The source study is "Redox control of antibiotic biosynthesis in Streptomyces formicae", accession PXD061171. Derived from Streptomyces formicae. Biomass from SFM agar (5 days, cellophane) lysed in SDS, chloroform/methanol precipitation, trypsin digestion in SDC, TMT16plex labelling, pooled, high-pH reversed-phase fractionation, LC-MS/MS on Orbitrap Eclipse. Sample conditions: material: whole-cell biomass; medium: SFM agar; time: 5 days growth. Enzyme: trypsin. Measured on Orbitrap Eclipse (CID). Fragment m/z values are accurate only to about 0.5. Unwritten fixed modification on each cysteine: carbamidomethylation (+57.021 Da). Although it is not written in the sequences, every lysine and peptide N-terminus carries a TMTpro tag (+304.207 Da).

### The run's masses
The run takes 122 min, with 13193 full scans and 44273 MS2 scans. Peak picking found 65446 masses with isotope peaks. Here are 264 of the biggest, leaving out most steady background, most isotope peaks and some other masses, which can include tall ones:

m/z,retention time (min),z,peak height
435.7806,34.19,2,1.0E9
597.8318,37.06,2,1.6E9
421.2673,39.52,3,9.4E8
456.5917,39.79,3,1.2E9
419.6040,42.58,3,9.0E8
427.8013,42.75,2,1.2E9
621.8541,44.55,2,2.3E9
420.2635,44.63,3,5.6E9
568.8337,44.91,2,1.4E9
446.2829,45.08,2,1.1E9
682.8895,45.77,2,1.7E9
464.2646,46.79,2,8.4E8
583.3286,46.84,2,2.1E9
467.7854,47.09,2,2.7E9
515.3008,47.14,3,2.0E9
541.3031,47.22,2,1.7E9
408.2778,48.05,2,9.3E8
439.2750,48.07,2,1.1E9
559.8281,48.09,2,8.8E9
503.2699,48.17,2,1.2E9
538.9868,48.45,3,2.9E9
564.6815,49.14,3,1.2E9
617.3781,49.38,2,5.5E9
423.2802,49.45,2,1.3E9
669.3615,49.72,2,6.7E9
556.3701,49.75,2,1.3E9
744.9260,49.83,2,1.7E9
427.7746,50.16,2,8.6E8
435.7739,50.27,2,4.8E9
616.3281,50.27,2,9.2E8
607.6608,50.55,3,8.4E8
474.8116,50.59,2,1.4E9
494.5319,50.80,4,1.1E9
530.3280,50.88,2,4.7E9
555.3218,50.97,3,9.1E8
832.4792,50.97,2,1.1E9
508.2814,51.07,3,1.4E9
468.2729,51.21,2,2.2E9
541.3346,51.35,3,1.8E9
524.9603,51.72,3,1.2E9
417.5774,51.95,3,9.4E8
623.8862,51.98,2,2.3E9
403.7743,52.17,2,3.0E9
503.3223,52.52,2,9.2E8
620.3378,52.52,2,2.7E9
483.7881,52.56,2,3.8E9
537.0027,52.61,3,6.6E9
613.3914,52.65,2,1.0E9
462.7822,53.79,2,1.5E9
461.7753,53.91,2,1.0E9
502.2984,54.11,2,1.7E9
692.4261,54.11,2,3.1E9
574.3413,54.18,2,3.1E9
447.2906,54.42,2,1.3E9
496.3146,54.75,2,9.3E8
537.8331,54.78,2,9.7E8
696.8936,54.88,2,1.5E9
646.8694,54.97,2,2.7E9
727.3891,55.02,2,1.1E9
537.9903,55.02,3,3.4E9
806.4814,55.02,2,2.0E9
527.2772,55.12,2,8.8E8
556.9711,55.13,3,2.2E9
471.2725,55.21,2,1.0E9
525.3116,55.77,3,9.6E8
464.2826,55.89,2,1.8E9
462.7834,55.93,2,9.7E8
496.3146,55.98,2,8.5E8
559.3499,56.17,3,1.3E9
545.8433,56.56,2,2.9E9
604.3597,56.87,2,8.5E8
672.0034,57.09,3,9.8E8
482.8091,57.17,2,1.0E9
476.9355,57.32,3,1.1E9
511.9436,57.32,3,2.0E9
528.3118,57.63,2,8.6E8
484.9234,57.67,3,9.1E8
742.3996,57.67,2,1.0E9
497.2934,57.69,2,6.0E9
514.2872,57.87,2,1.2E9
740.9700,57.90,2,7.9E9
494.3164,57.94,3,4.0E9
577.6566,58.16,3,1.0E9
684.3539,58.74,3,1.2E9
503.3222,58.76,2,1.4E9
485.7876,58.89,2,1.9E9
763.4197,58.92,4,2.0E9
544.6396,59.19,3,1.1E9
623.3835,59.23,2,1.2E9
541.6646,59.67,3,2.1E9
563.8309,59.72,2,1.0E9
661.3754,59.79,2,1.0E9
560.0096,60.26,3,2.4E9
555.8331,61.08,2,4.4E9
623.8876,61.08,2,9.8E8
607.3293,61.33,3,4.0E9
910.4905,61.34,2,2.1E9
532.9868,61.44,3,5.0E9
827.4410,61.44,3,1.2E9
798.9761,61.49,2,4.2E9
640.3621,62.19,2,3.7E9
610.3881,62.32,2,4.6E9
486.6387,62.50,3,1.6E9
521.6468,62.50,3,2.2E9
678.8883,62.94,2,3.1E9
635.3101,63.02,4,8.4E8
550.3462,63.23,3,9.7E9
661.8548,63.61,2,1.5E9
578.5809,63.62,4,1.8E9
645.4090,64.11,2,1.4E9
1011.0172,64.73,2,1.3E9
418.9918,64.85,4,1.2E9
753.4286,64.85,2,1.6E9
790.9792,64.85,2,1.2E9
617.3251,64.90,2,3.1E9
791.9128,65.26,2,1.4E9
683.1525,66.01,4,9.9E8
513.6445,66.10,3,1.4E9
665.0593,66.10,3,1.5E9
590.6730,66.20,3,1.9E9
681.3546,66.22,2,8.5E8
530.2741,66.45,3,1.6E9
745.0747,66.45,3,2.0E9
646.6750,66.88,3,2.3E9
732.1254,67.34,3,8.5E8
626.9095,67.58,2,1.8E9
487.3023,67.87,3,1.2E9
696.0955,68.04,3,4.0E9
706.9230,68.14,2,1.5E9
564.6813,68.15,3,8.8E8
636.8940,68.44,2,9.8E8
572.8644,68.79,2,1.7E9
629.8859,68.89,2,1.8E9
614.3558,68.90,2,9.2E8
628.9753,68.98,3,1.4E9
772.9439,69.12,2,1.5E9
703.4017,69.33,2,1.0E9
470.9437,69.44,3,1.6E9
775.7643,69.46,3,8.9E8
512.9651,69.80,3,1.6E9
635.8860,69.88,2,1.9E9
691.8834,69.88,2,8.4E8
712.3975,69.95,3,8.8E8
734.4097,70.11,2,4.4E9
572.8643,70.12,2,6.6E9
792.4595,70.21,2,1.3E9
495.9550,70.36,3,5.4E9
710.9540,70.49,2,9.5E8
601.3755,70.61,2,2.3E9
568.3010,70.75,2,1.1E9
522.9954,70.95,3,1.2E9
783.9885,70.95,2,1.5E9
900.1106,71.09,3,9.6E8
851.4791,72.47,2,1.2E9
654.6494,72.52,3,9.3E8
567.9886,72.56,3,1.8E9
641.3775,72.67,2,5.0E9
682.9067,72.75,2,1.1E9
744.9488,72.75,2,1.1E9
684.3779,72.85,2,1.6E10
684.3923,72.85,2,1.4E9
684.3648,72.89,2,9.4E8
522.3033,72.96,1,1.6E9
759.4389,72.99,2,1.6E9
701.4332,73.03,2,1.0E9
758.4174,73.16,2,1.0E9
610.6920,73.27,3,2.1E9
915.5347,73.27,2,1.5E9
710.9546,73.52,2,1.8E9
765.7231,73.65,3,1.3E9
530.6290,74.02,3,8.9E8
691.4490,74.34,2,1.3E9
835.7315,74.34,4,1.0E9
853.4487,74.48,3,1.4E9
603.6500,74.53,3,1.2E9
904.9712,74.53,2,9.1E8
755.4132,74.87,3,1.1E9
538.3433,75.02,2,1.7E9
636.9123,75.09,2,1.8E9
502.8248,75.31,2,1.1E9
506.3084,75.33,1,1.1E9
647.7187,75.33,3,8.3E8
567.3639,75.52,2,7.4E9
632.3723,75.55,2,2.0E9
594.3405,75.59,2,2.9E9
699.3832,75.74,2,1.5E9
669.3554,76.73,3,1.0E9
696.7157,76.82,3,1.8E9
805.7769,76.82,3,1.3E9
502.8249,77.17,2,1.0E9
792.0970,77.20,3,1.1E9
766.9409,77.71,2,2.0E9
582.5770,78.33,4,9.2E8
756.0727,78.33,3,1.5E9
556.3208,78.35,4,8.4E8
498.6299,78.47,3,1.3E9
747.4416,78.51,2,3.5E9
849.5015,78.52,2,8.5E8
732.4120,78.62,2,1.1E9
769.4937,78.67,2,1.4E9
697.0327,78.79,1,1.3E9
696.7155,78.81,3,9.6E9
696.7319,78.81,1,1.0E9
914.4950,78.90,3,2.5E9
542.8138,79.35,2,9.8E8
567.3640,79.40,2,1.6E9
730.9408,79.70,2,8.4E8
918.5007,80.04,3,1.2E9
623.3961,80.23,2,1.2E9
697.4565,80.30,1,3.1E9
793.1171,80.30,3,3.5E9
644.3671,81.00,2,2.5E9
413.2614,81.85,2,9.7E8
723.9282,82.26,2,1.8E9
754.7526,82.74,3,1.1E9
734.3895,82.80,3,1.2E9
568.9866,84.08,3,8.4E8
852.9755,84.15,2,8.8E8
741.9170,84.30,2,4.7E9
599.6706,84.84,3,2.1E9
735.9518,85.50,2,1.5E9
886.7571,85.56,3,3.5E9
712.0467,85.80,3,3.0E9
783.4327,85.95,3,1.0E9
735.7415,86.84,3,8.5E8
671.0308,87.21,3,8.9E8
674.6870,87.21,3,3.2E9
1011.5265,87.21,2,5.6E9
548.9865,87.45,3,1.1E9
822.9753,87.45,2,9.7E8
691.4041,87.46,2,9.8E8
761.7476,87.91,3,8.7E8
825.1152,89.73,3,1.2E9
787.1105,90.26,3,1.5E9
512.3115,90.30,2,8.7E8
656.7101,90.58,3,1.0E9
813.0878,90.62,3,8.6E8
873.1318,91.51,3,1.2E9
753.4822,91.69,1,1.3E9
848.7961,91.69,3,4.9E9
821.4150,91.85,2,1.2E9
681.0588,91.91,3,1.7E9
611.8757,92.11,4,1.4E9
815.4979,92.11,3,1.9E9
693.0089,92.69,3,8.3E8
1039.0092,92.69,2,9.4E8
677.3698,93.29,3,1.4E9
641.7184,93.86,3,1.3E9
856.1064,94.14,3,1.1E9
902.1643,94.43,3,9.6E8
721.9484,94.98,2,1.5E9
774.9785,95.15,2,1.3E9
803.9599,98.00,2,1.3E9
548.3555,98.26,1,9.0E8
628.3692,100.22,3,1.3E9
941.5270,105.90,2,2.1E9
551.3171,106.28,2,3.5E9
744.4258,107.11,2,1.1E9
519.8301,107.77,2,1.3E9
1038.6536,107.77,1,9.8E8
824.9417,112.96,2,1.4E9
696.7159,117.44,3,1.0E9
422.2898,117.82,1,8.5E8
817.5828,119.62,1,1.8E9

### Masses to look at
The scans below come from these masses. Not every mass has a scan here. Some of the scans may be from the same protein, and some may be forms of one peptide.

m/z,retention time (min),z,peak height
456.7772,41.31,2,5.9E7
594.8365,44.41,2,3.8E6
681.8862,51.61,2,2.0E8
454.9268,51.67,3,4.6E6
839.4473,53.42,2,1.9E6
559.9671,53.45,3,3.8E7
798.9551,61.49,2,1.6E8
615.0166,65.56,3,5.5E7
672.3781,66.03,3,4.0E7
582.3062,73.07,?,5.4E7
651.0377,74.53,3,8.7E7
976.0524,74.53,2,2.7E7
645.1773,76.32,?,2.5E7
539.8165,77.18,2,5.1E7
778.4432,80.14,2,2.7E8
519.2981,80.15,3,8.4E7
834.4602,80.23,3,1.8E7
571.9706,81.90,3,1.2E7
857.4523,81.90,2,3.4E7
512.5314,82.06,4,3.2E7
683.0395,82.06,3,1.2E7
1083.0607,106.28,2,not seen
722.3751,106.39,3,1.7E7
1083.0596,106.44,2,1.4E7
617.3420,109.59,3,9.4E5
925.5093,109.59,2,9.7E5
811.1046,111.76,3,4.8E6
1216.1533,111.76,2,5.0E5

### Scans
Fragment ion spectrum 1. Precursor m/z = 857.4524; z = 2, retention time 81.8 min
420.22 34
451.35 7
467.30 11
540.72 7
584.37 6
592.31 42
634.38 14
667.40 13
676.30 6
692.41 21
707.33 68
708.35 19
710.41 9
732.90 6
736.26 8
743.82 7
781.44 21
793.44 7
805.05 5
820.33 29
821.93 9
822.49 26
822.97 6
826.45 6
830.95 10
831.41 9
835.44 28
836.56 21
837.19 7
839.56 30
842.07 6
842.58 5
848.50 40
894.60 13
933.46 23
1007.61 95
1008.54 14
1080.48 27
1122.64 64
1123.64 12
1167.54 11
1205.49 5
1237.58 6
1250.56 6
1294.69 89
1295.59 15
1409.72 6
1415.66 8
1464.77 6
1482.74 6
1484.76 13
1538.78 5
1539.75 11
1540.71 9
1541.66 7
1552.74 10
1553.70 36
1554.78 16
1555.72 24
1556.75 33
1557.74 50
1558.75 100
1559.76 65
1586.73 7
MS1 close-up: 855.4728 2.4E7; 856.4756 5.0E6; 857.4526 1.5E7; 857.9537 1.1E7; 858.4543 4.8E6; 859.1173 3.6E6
Labelled peaks:
y6: 634.38
y7: 781.44
y8: 894.60
y9: 1007.61
y10: 1122.64
y11: 1237.58
y12: 1294.69
b1: 420.22
b3: 592.31
b4: 707.33
b5: 820.33
b6: 933.46
b7: 1080.48
b8: 1167.54
b11: 1482.74
b12: 1539.75
b9-H2O: 1250.56
b11-H2O: 1464.77
prec-H2O^2: 848.50
b4+i: 708.35
y9+i: 1008.54
y10+i: 1123.64
y12+i: 1295.59
b12+i: 1540.71
What it could be:
- DGDDLLFSTTIGR [0.99]
Protein: Putative oxidoreductase (KY5_3731c, A0A291QAM4)

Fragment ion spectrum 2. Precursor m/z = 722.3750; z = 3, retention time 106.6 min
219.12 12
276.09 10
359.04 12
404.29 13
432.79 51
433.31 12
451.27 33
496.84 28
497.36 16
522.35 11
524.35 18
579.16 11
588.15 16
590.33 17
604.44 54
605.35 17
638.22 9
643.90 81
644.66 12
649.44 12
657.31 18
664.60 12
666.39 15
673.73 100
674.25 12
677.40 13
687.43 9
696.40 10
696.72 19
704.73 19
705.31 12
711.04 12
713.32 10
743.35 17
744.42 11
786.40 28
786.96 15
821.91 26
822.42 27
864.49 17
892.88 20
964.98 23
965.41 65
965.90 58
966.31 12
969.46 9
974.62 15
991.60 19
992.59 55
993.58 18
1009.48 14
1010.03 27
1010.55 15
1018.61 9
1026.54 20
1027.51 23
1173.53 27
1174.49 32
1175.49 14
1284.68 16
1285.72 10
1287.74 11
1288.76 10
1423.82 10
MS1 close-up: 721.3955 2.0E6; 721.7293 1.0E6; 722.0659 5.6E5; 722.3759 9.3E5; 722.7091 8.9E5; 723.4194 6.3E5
Labelled peaks:
y2: 219.12
y6: 743.35
y10: 1173.53
b1: 404.29
b3: 604.44
b5: 864.49
b5^2: 432.79
b6: 992.59
b13^2: 892.88
b15^2: 1010.03
b14-H2O^2: 965.41
b3+i: 605.35
b6+i: 993.58
What it could be:
- VTVLFQPFDAPYTYAE [0.85]
Protein: Putative oxidoreductase (KY5_3731c, A0A291QAM4)

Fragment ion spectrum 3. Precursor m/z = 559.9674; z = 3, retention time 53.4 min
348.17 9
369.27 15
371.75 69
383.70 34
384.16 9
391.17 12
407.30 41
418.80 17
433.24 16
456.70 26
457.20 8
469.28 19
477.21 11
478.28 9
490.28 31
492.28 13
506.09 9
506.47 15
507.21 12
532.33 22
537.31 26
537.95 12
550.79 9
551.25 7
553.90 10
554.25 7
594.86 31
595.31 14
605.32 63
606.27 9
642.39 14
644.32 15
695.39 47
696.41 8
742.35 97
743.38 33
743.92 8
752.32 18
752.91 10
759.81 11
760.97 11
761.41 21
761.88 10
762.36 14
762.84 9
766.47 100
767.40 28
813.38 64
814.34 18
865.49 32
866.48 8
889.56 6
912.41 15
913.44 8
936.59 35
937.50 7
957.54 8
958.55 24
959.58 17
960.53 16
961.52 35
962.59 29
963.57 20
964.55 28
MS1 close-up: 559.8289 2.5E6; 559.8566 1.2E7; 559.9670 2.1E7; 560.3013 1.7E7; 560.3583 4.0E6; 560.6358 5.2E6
Labelled peaks:
y3: 391.17
y4: 490.28
y5: 605.32
y6: 742.35
y6^2: 371.75
y7: 813.38
y7^2: 407.30
y8: 912.41
y8^2: 456.70
y9^2: 492.28
b3: 532.33
b4: 695.39
b5: 766.47
b6: 865.49
b6^2: 433.24
b7: 936.59
b8^2: 537.31
b9^2: 594.86
b10^2: 644.32
b12^2: 752.32
prec-H2O^3: 554.25
y5+i: 606.27
b4+i: 696.41
y6+i: 743.38
b5+i: 767.40
y7+i: 814.34
b6+i: 866.48
y8+i: 913.44
b7+i: 937.50
What it could be:
- VAGYAVAHDVSER [0.99]
Protein: 2-hydroxyhepta-2,4-diene-1,7-dioate isomerase (KY5_3012c, A0A291Q8A1)

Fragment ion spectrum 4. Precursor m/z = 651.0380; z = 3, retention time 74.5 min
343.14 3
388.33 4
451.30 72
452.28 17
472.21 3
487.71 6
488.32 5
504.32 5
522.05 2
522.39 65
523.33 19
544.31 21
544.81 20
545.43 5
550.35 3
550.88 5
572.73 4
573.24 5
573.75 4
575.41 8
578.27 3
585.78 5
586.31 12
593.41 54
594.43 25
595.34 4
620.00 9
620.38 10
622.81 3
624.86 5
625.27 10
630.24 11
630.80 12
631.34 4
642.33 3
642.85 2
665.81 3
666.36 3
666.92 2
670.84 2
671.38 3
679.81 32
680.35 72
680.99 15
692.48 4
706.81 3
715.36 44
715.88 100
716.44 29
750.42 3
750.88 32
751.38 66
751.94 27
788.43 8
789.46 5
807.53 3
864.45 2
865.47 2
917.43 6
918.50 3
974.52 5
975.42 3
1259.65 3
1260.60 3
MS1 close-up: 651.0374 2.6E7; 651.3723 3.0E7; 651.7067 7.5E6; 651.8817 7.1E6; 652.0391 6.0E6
Labelled peaks:
y1: 451.30
y2: 522.39
y3: 593.41
y4: 692.48
y5: 807.53
y6: 864.45
b3: 578.27
b5: 788.43
b6: 917.43
b7: 974.52
b7^2: 487.71
b8^2: 544.31
b10: 1259.65
b10^2: 630.80
b11^2: 680.35
b12^2: 715.36
b13^2: 751.38
y2-H2O: 504.32
y3-H2O: 575.41
a3: 550.35
y1+i: 452.28
y2+i: 523.33
y3+i: 594.43
b6+i: 918.50
b7+i: 975.42
What it could be:
- TGDPIEGLGDVAAK [0.99]
Protein: Phosphoribosylamine--glycine ligase (purD, A0A291QBS9)

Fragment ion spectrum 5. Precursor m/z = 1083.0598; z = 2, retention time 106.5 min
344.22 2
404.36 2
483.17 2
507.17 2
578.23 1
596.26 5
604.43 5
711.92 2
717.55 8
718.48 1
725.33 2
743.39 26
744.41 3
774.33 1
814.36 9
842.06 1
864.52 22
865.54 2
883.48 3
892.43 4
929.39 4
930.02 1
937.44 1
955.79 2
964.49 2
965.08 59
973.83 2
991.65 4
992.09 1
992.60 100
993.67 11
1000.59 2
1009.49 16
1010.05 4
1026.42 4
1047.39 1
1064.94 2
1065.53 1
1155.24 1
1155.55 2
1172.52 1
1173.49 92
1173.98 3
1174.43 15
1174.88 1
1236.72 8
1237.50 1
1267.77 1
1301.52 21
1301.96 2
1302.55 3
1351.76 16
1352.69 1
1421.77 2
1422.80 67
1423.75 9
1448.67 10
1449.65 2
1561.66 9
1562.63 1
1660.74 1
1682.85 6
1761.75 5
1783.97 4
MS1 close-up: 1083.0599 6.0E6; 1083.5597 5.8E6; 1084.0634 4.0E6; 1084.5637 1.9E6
The same neutral mass as scan 2, in a different charge state and at about the same time. The peaks in common include scan 2's b1, b3, b5, b6, y6 and y10.
Labelled peaks:
y4: 483.17
y6: 743.39
y7: 814.36
y8: 929.39
y10: 1173.49
y11: 1301.52
y12: 1448.67
y13: 1561.66
y15: 1761.75
b1: 404.36
b3: 604.43
b4: 717.55
b5: 864.52
b6: 992.60
b8: 1236.72
b9: 1351.76
b10: 1422.80
b12: 1682.85
b13: 1783.97
y6-H2O: 725.33
y10-H2O: 1155.55
a6: 964.49
b4+i: 718.48
y6+i: 744.41
b5+i: 865.54
b6+i: 993.67
b9+i: 1352.69
b10+i: 1423.75
y12+i: 1449.65
y13+i: 1562.63
What it could be:
- VTVLFQPFDAPYTYAE [0.99]
Protein: Putative oxidoreductase (KY5_3731c, A0A291QAM4)

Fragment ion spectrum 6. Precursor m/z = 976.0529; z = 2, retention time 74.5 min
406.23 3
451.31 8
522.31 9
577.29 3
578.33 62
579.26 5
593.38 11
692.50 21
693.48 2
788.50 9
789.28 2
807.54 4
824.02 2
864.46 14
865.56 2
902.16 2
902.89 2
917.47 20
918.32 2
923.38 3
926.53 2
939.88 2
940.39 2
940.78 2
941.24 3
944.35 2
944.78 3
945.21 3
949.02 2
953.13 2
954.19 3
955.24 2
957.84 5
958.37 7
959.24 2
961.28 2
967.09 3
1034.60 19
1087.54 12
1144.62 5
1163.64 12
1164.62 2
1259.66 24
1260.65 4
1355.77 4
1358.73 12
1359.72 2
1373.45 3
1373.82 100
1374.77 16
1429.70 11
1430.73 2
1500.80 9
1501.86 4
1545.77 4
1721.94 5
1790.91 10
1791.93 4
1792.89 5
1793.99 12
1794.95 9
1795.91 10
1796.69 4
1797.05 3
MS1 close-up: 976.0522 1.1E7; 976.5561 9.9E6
The same neutral mass as scan 4, in a different charge state and at about the same time. The peaks in common include scan 4's b6, b10, y1, y2, y3, y4, y5 and y6.
Labelled peaks:
y1: 451.31
y2: 522.31
y3: 593.38
y4: 692.50
y5: 807.54
y6: 864.46
y8: 1034.60
y9: 1163.64
y11: 1373.82
y13: 1545.77
b1: 406.23
b3: 578.33
b5: 788.50
b6: 917.47
b8: 1087.54
b9: 1144.62
b10: 1259.66
b11: 1358.73
b12: 1429.70
b13: 1500.80
y11-H2O: 1355.77
prec-H2O^2: 967.09
b3+i: 579.26
y4+i: 693.48
y6+i: 865.56
b6+i: 918.32
y9+i: 1164.62
b10+i: 1260.65
b11+i: 1359.72
y11+i: 1374.77
b12+i: 1430.73
b13+i: 1501.86
What it could be:
- TGDPIEGLGDVAAK [0.99]
Protein: Phosphoribosylamine--glycine ligase (purD, A0A291QBS9)

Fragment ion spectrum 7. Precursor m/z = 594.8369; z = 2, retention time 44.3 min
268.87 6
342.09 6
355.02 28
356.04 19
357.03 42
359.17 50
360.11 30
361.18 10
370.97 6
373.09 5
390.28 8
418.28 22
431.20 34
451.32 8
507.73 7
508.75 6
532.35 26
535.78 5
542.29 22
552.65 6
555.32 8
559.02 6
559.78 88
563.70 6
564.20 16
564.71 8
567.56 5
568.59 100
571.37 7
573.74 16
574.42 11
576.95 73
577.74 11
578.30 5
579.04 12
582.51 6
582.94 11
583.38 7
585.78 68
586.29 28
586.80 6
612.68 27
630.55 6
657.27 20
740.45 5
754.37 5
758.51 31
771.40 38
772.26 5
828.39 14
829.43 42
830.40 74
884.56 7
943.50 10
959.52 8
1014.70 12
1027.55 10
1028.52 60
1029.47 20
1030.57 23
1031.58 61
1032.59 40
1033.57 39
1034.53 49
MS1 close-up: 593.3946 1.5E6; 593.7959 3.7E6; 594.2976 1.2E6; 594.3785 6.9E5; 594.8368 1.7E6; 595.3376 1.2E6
Labelled peaks:
y4: 431.20
y6: 657.27
y7: 771.40
b1: 418.28
b2: 532.35
b4: 758.51
b5: 829.43
b6: 943.50
y3-H2O: 342.09
y5-H2O: 542.29
y7-NH3: 754.37
b4-H2O: 740.45
a1: 390.28
prec-H2O^2: 585.78
y7+i: 772.26
What it could be:
- LNPEANAR [0.99]
Protein: OmpA-like domain-containing protein (KY5_5146, A0A291QFB2)

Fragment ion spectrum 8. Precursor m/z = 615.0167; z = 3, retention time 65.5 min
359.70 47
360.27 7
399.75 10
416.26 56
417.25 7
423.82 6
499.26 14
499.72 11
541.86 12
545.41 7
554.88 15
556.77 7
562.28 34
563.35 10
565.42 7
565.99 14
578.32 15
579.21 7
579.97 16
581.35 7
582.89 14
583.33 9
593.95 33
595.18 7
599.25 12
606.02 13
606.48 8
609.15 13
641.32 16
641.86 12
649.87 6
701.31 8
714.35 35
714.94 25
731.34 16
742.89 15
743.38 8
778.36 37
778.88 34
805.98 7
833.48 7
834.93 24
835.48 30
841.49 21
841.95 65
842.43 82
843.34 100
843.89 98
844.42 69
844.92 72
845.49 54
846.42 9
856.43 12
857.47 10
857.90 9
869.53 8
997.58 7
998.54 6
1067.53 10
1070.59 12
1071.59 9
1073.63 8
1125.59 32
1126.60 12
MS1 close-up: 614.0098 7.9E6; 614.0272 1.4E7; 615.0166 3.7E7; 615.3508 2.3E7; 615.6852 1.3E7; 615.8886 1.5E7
Labelled peaks:
y4: 416.26
y5: 545.41
y7: 731.34
y11: 1125.59
b3: 562.28
b4^2: 359.70
b8^2: 556.77
b10^2: 649.87
b11^2: 714.35
b12^2: 742.89
b13^2: 778.36
b14^2: 834.93
y6-NH3: 599.25
b6-NH3: 869.53
prec-H2O^3: 609.15
y4+i: 417.25
y11+i: 1126.60
What it could be:
- GAERPALLDAEGALR [0.99]
Protein: 2-hydroxyhepta-2,4-diene-1,7-dioate isomerase (KY5_3012c, A0A291Q8A1)

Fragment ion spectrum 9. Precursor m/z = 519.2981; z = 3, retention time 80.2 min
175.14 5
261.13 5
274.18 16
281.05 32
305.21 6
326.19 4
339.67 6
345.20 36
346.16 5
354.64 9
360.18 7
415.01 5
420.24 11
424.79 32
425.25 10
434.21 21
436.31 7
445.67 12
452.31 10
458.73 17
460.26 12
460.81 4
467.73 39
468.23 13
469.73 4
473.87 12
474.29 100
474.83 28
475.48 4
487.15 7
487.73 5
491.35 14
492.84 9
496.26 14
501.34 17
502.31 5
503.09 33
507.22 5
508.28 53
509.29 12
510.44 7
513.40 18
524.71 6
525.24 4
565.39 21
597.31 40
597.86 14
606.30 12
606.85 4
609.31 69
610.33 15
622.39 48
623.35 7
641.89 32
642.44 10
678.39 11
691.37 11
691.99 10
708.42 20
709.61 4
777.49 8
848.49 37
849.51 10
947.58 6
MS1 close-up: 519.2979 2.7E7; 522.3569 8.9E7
Labelled peaks:
y1: 175.14
y2: 274.18
y3: 345.20
y4: 508.28
y5: 609.31
y5^2: 305.21
y6: 708.42
y6^2: 354.64
y8^2: 467.73
y9^2: 496.26
b1: 452.31
b2: 565.39
b3: 622.39
b5: 848.49
b5^2: 424.79
b6: 947.58
b6^2: 474.29
b7^2: 524.71
b8^2: 606.30
b9^2: 641.89
y4-NH3: 491.35
y8-H2O^2: 458.73
b8-H2O^2: 597.31
b10^2 or y6-NH3: 691.37
prec-H2O^3: 513.40
y4+i: 509.29
y5+i: 610.33
b3+i: 623.35
y6+i: 709.61
b5+i: 849.51
What it could be:
- FLGPEVTYAVR [0.99]
Protein: OmpA-like domain-containing protein (KY5_5146, A0A291QFB2)

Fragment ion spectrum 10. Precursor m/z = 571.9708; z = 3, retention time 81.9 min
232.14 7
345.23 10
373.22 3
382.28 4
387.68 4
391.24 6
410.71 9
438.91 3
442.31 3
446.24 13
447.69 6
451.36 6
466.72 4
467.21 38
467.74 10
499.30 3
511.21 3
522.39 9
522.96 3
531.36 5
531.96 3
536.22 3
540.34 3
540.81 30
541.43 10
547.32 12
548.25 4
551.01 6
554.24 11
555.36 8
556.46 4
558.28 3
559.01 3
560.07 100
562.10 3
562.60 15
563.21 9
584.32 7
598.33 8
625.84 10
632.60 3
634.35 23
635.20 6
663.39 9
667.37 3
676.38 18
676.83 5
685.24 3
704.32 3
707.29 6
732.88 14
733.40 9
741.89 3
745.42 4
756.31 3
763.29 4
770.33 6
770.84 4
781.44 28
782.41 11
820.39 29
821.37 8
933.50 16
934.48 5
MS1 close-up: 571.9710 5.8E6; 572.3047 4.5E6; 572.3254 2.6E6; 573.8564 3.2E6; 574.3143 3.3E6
Same neutral mass as scan 1, at another charge and at about the same time. Shared peaks include scan 1's b4, b5, b6, y6 and y7.
Labelled peaks:
y2: 232.14
y3: 345.23
y4: 446.24
y5: 547.32
y6: 634.35
y7: 781.44
y7^2: 391.24
b4: 707.29
b5: 820.39
b5^2: 410.71
b6: 933.50
b6^2: 467.21
b7^2: 540.81
b8^2: 584.32
b11^2: 741.89
b9-H2O^2: 625.84
b10-H2O^2: 676.38
b11-H2O^2: 732.88
y5+i: 548.25
y6+i: 635.20
y7+i: 782.41
b5+i: 821.37
b6+i: 934.48
What it could be:
- DGDDLLFSTTIGR [0.99]
Protein: Putative oxidoreductase (KY5_3731c, A0A291QAM4)

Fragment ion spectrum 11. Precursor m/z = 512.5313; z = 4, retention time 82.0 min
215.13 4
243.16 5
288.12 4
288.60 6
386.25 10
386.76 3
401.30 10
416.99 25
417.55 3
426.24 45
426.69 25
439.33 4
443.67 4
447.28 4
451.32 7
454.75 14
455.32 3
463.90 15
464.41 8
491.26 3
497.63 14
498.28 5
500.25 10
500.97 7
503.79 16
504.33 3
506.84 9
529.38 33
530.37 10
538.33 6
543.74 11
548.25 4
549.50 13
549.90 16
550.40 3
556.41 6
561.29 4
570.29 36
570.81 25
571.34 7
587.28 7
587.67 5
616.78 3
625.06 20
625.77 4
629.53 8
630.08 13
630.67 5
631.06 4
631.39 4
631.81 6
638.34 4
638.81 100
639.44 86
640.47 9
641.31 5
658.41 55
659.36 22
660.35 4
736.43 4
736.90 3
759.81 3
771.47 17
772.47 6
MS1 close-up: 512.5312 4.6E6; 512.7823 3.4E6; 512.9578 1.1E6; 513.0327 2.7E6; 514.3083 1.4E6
Labelled peaks:
y2: 288.12
y3: 401.30
y4: 529.38
y5: 658.41
y6: 771.47
y7^2: 454.75
y11^2: 736.43
b6^2: 570.29
b7^2: 638.81
b7^3: 426.24
b10^3: 549.90
b7-H2O^2: 630.08
y6^2 or y9^3: 386.25
y4+i: 530.37
y5+i: 659.36
y6+i: 772.47
What it could be:
- RDWETFHIEQLLR [0.99]
Protein: Acyl-CoA:diacylglycerol acyltransferase (KY5_0218c, A0A291Q153)

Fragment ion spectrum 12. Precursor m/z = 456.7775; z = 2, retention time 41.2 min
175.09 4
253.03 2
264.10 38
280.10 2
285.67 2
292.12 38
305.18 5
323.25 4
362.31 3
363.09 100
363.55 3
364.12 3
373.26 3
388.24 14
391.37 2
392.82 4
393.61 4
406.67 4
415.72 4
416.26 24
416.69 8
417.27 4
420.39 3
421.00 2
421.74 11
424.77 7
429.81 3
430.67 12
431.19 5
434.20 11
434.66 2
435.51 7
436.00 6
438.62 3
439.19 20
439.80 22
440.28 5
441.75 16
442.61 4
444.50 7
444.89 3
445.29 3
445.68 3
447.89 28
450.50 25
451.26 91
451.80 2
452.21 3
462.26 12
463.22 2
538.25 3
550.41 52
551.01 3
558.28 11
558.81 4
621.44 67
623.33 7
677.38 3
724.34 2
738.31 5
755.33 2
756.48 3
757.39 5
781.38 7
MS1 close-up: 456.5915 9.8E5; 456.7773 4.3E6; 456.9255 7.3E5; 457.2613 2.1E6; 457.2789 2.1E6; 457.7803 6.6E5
Labelled peaks: none
What it could be: no reliable match

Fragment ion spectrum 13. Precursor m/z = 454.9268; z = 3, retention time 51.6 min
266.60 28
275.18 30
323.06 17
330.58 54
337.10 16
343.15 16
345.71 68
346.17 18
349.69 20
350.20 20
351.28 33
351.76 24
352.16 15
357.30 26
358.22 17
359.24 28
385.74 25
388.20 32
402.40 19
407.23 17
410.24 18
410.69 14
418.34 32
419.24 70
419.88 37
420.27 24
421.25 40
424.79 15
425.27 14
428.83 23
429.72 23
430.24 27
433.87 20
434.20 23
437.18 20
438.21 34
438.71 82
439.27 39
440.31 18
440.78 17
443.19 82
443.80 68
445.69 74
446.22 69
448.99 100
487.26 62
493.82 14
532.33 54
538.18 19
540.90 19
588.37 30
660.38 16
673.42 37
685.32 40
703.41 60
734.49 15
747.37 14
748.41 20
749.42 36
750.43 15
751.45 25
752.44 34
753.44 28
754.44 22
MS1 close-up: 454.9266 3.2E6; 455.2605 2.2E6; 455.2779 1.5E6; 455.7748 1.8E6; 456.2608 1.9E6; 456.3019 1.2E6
Labelled peaks:
y3: 359.24
y4: 430.24
y5: 487.26
y6: 588.37
y7: 703.41
b1: 419.24
b2: 532.33
b3: 660.38
b5^2: 438.71
a4: 747.37
prec-H2O^3: 448.99
What it could be:
- NIQDTGAALR [0.99]
Protein: Demethylmenaquinone methyltransferase (menG, A0A291QDY9)

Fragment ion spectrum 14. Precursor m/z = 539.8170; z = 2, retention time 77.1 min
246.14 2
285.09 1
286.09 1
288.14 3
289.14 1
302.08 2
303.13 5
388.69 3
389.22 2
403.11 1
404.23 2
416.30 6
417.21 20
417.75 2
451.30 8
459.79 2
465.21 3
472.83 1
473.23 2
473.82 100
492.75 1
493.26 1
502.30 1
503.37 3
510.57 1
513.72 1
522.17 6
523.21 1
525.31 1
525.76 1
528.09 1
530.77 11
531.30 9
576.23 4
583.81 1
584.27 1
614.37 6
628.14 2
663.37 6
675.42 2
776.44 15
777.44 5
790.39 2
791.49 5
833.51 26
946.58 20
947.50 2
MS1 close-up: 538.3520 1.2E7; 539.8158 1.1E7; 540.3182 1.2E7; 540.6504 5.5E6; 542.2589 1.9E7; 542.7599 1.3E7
Labelled peaks:
y2: 246.14
y3: 303.13
y4: 416.30
y5: 576.23
b1: 404.23
b2: 503.37
b3: 663.37
b4: 776.44
b5: 833.51
b6: 946.58
prec-H2O^2: 530.77
b4+i: 777.44
b6+i: 947.50
What it could be:
- VVCIGLN [0.99]
Protein: 2-hydroxyhepta-2,4-diene-1,7-dioate isomerase (KY5_3012c, A0A291Q8A1)

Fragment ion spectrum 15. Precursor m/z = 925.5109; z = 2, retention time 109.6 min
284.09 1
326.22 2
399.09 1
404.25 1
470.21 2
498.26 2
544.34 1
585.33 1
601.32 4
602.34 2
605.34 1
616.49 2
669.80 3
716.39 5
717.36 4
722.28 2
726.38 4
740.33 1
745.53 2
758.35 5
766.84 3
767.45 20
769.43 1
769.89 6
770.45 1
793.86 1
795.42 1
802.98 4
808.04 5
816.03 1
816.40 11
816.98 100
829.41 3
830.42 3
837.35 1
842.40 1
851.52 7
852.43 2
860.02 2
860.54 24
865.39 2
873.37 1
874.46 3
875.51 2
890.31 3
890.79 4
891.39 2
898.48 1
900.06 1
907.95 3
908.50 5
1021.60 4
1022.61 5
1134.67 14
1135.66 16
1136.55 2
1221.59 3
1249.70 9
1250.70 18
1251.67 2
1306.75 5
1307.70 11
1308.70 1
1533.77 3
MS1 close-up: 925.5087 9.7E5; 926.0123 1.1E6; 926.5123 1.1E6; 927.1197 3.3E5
Labelled peaks:
y5: 544.34
y6: 601.32
y7: 716.39
y8: 829.41
b4: 745.53
b5: 874.46
b6: 1021.60
b7: 1134.67
b8: 1249.70
b9: 1306.75
b5+i: 875.51
What it could be:
- VVIEEFLDGPEVSL [0.90]
Protein: Phosphoribosylamine--glycine ligase (purD, A0A291QBS9)

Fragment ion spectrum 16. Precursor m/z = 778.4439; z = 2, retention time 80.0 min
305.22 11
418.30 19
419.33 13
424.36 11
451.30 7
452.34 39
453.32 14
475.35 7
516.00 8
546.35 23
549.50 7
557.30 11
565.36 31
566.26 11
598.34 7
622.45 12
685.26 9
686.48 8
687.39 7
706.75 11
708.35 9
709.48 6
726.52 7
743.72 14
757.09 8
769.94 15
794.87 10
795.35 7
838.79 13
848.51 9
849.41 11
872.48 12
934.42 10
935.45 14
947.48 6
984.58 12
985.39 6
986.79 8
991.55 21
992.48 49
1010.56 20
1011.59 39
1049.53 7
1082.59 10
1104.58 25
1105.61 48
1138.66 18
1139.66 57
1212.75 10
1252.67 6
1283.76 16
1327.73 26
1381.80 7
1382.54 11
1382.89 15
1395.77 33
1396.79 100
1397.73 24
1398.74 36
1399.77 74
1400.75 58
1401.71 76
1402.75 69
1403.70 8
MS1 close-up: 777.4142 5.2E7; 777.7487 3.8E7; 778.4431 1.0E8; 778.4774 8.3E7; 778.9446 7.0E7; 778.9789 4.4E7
The same neutral mass as scan 9, in a different charge state and at about the same time. The peaks in common include scan 9's b1, b2, b3, b5, b6, y5^2 and y6.
Labelled peaks:
y5^2: 305.22
y6: 708.35
y8: 934.42
y9: 991.55
y10: 1104.58
b1: 452.34
b2: 565.36
b3: 622.45
b5: 848.51
b6: 947.48
b10: 1381.80
a1: 424.36
b1+i: 453.32
b2+i: 566.26
What it could be:
- FLGPEVTYAVR [0.90]
Protein: OmpA-like domain-containing protein (KY5_5146, A0A291QFB2)

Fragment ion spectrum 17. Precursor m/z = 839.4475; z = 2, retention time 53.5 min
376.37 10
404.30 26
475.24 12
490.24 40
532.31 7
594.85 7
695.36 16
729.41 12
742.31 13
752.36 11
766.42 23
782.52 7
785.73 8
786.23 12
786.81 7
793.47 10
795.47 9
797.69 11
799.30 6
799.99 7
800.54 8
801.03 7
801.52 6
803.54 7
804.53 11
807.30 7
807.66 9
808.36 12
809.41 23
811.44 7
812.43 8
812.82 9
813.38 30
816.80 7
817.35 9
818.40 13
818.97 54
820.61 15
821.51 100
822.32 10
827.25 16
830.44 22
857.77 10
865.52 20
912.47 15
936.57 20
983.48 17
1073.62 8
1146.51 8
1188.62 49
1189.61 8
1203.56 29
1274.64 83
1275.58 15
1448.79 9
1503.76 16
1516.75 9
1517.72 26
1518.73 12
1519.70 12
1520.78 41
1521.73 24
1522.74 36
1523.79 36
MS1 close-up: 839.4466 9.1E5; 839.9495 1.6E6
Same neutral mass as scan 3, in a different charge state and at about the same time. Shared peaks include that scan's b6, b7, b9^2, b12^2, y4, y6, y7 and y8.
Labelled peaks:
y4: 490.24
y6: 742.31
y7: 813.38
y8: 912.47
y9: 983.48
y10: 1146.51
y11: 1203.56
y12: 1274.64
b1: 404.30
b2: 475.24
b3: 532.31
b4: 695.36
b5: 766.42
b6: 865.52
b7: 936.57
b8: 1073.62
b9: 1188.62
b9^2: 594.85
b12: 1503.76
b12^2: 752.36
a1: 376.37
prec-H2O^2: 830.44
b9+i: 1189.61
y12+i: 1275.58
What it could be:
- VAGYAVAHDVSER [0.99]
Protein: 2-hydroxyhepta-2,4-diene-1,7-dioate isomerase (KY5_3012c, A0A291Q8A1)

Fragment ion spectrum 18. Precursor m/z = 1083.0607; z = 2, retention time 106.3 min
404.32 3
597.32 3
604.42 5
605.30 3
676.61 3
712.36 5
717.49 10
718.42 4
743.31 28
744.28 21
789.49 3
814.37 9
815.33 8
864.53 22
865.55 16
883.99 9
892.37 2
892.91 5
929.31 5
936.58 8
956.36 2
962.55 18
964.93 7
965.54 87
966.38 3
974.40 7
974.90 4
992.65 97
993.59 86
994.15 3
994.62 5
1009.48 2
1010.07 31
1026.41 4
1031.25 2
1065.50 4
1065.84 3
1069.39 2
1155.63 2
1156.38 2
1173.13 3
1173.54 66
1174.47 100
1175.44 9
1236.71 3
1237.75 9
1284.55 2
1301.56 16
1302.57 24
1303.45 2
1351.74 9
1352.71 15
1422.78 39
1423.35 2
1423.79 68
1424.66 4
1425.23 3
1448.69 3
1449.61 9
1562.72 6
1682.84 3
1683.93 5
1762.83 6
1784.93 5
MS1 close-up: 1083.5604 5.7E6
The same precursor as scan 5 and at about the same time. Shared peaks include that scan's b10, b12, y6, y7, y8, y10, y11 and y12.
Labelled peaks:
y6: 743.31
y7: 814.37
y8: 929.31
y10: 1173.54
y11: 1301.56
y12: 1448.69
b1: 404.32
b3: 604.42
b4: 717.49
b5: 864.53
b6: 992.65
b8: 1236.71
b9: 1351.74
b10: 1422.78
b12: 1682.84
y10-H2O: 1155.63
y11-NH3: 1284.55
b4+i: 718.42
b5+i: 865.55
What it could be:
- VTVLFQPFDAPYTYAE [0.99]
Protein: Putative oxidoreductase (KY5_3731c, A0A291QAM4)

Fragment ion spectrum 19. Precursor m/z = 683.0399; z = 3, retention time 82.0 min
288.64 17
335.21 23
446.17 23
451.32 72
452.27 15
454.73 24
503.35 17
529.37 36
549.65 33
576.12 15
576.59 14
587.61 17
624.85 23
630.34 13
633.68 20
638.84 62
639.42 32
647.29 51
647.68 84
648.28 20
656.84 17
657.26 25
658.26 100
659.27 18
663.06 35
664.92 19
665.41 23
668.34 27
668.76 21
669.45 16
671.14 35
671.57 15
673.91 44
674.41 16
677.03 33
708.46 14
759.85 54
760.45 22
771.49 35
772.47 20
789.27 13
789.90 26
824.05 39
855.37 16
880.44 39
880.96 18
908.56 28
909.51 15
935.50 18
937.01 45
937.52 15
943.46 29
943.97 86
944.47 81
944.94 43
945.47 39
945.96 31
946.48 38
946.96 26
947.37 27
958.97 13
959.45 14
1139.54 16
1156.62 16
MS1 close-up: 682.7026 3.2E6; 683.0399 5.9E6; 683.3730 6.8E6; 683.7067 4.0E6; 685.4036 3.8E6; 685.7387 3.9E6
The same neutral mass as scan 11, in a different charge state and at about the same time. Shared peaks include scan 11's b7^2, b10^3, y4, y5, y6 and y7^2.
Labelled peaks:
y4: 529.37
y5: 658.26
y6: 771.49
y7: 908.56
y7^2: 454.73
y9: 1156.62
b2^2: 288.64
b6: 1139.54
b7^2: 638.84
b9^2: 759.85
b10^2: 824.05
b10^3: 549.65
b11^2: 880.44
b11^3: 587.61
b12^2: 937.01
prec-H2O^3: 677.03
y5+i: 659.27
y6+i: 772.47
y7+i: 909.51
What it could be:
- RDWETFHIEQLLR [0.99]
Protein: Acyl-CoA:diacylglycerol acyltransferase (KY5_0218c, A0A291Q153)

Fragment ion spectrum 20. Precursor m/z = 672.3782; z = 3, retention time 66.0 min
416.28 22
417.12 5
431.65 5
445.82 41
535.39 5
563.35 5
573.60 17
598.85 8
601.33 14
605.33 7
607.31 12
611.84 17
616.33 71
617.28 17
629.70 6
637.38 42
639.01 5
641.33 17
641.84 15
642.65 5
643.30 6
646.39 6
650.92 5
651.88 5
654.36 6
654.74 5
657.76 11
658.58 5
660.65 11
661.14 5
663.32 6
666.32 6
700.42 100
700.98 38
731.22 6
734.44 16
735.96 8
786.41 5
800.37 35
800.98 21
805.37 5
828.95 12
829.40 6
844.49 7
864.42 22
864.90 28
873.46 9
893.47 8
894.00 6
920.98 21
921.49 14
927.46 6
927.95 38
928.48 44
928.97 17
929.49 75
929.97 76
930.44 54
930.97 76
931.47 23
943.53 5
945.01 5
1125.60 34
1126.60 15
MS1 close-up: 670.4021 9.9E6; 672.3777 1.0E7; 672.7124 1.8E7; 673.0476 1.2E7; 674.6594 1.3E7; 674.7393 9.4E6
Compared with scan 8, this peptide measures about 172.08 Da heavier. The peaks in common include that scan's y4 and y11. Shifted by that mass, divided by the ion's charge: scan 8's b3 to 734.44 (b5 here), b4^2 to 445.82 (b6^2 here), b10^2 to 735.96 (b12^2 here), b11^2 to 800.37 (b13^2 here), b12^2 to 828.95 (b14^2 here).
Labelled peaks:
y4: 416.28
y6: 616.33
y8: 844.49
y11: 1125.60
y11^2: 563.35
y12^2: 641.33
y16^2: 805.37
b4: 605.33
b5: 734.44
b6^2: 445.82
b11^2: 700.42
b12^2: 735.96
b13^2: 800.37
b14^2: 828.95
b15^2: 864.90
b16^2: 920.98
b6-NH3: 873.46
y4+i: 417.12
y6+i: 617.28
y11+i: 1126.60
What it could be:
- TAGAERPALLDAEGALR [0.99]
Protein: 2-hydroxyhepta-2,4-diene-1,7-dioate isomerase (KY5_3012c, A0A291Q8A1)

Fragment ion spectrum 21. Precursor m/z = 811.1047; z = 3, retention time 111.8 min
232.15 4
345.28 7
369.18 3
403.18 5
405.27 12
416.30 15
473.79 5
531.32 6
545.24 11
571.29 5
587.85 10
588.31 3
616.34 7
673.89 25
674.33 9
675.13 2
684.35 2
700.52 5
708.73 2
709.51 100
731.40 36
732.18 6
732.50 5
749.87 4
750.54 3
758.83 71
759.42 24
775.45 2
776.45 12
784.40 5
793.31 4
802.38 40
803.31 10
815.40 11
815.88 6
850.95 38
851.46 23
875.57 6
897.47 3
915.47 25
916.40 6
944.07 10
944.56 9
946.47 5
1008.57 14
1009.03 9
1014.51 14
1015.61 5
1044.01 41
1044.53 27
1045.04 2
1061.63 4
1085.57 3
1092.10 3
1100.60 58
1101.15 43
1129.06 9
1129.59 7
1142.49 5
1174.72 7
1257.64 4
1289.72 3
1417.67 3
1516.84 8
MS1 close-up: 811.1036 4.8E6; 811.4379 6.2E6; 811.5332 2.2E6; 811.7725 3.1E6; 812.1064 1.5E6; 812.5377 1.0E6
Labelled peaks:
y2: 232.15
y3: 345.28
y4: 416.30
y5: 545.24
y6: 616.34
y7: 731.40
y8: 802.38
y9: 915.47
y10: 1014.51
y11: 1085.57
y12: 1142.49
y13: 1257.64
b5: 776.45
b6: 875.57
b7: 946.47
b8: 1061.63
b9: 1174.72
b9^2: 587.85
b10: 1289.72
b11^2: 673.89
b12: 1417.67
b12^2: 709.51
b13: 1516.84
b13^2: 758.83
b14^2: 815.40
b15^2: 850.95
b17^2: 944.07
b18^2: 1008.57
b19^2: 1044.01
b20^2: 1100.60
b21^2: 1129.06
y8-H2O: 784.40
b12-H2O^2: 700.52
b13-H2O^2: 749.87
y8+i: 803.31
y9+i: 916.40
y10+i: 1015.61
What it could be:
- DLSGVVADIDGAVLADAEALGR [0.99]
Protein: 2-hydroxyhepta-2,4-diene-1,7-dioate isomerase (KY5_3012c, A0A291Q8A1)

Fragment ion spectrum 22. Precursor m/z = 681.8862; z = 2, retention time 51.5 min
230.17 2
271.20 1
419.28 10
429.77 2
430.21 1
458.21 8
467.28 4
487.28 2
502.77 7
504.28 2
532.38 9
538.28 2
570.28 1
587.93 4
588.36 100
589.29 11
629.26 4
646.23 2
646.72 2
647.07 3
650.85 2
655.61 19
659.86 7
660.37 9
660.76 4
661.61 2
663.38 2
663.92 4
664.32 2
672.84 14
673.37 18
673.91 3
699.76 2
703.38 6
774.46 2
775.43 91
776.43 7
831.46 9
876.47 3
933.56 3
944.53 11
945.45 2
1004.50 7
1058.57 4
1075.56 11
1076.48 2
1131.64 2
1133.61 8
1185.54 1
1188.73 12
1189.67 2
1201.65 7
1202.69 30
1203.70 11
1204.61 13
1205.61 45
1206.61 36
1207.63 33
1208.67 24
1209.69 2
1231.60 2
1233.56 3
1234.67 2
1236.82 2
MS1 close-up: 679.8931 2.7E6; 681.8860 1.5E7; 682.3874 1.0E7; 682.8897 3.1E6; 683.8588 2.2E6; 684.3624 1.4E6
Same neutral mass as scan 13, at another charge and at about the same time. The peaks in common include scan 13's b1, b2, b3, y5, y6 and y7.
Labelled peaks:
y5: 487.28
y6: 588.36
y7: 703.38
y8: 831.46
y9: 944.53
b1: 419.28
b2: 532.38
b3: 660.37
b4: 775.43
b5: 876.47
b6: 933.56
b7: 1004.50
b8: 1075.56
b9: 1188.73
b8-NH3: 1058.57
prec-H2O^2: 672.84
y6+i: 589.29
b4+i: 776.43
y9+i: 945.45
b8+i: 1076.48
b9+i: 1189.67
What it could be:
- NIQDTGAALR [0.99]
Protein: Demethylmenaquinone methyltransferase (menG, A0A291QDY9)

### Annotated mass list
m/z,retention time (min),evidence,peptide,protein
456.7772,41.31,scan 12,unassigned,-
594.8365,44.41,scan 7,LNPEANAR,OmpA-like domain-containing protein (A0A291QFB2)
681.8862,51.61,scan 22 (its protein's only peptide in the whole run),NIQDTGAALR,menG (rests on one peptide)
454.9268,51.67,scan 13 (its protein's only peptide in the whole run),NIQDTGAALR,menG (rests on one peptide)
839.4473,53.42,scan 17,VAGYAVAHDVSER,"2-hydroxyhepta-2,4-diene-1,7-dioate isomerase (A0A291Q8A1)"
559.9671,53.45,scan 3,VAGYAVAHDVSER,"2-hydroxyhepta-2,4-diene-1,7-dioate isomerase (A0A291Q8A1)"
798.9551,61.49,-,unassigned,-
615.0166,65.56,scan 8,GAERPALLDAEGALR,"2-hydroxyhepta-2,4-diene-1,7-dioate isomerase (A0A291Q8A1)"
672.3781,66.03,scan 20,TAGAERPALLDAEGALR,"2-hydroxyhepta-2,4-diene-1,7-dioate isomerase (A0A291Q8A1)"
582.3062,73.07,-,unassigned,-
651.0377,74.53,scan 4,TGDPIEGLGDVAAK,purD
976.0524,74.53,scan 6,TGDPIEGLGDVAAK,purD
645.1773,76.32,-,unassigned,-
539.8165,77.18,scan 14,VVCIGLN,"2-hydroxyhepta-2,4-diene-1,7-dioate isomerase (A0A291Q8A1)"
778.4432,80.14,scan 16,FLGPEVTYAVR,OmpA-like domain-containing protein (A0A291QFB2)
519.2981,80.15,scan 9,FLGPEVTYAVR,OmpA-like domain-containing protein (A0A291QFB2)
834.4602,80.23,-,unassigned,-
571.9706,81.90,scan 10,DGDDLLFSTTIGR,Putative oxidoreductase (A0A291QAM4)
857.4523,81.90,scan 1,DGDDLLFSTTIGR,Putative oxidoreductase (A0A291QAM4)
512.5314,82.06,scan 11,RDWETFHIEQLLR,Acyl-CoA:diacylglycerol acyltransferase (A0A291Q153)
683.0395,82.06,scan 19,RDWETFHIEQLLR,Acyl-CoA:diacylglycerol acyltransferase (A0A291Q153)
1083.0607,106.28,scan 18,VTVLFQPFDAPYTYAE,Putative oxidoreductase (A0A291QAM4)
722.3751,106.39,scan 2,VTVLFQPFDAPYTYAE,Putative oxidoreductase (A0A291QAM4)
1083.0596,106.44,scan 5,VTVLFQPFDAPYTYAE,Putative oxidoreductase (A0A291QAM4)
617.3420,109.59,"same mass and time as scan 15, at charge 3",VVIEEFLDGPEVSL,purD
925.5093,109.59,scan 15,VVIEEFLDGPEVSL,purD
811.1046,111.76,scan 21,DLSGVVADIDGAVLADAEALGR,"2-hydroxyhepta-2,4-diene-1,7-dioate isomerase (A0A291Q8A1)"
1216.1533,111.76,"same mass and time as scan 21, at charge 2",DLSGVVADIDGAVLADAEALGR,"2-hydroxyhepta-2,4-diene-1,7-dioate isomerase (A0A291Q8A1)"

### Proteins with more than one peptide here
- Scans 1, 2, 5, 10 and 18: 2 peptides of Putative oxidoreductase (KY5_3731c, A0A291QAM4). These scans cover residues 40-52 and 64-79 of its 134 residues.
- Scans 3, 8, 14, 17, 20 and 21: 5 peptides of 2-hydroxyhepta-2,4-diene-1,7-dioate isomerase (KY5_3012c, A0A291Q8A1). These scans cover residues 8-46, 76-82 and 151-163 of its 285 residues.
- Scans 4, 6 and 15: 2 peptides of Phosphoribosylamine--glycine ligase (purD, A0A291QBS9). These scans cover residues 221-234 and 384-397 of its 480 residues.
- Scans 7, 9 and 16: 2 peptides of OmpA-like domain-containing protein (KY5_5146, A0A291QFB2). These scans cover residues 109-116 and 165-175 of its 211 residues.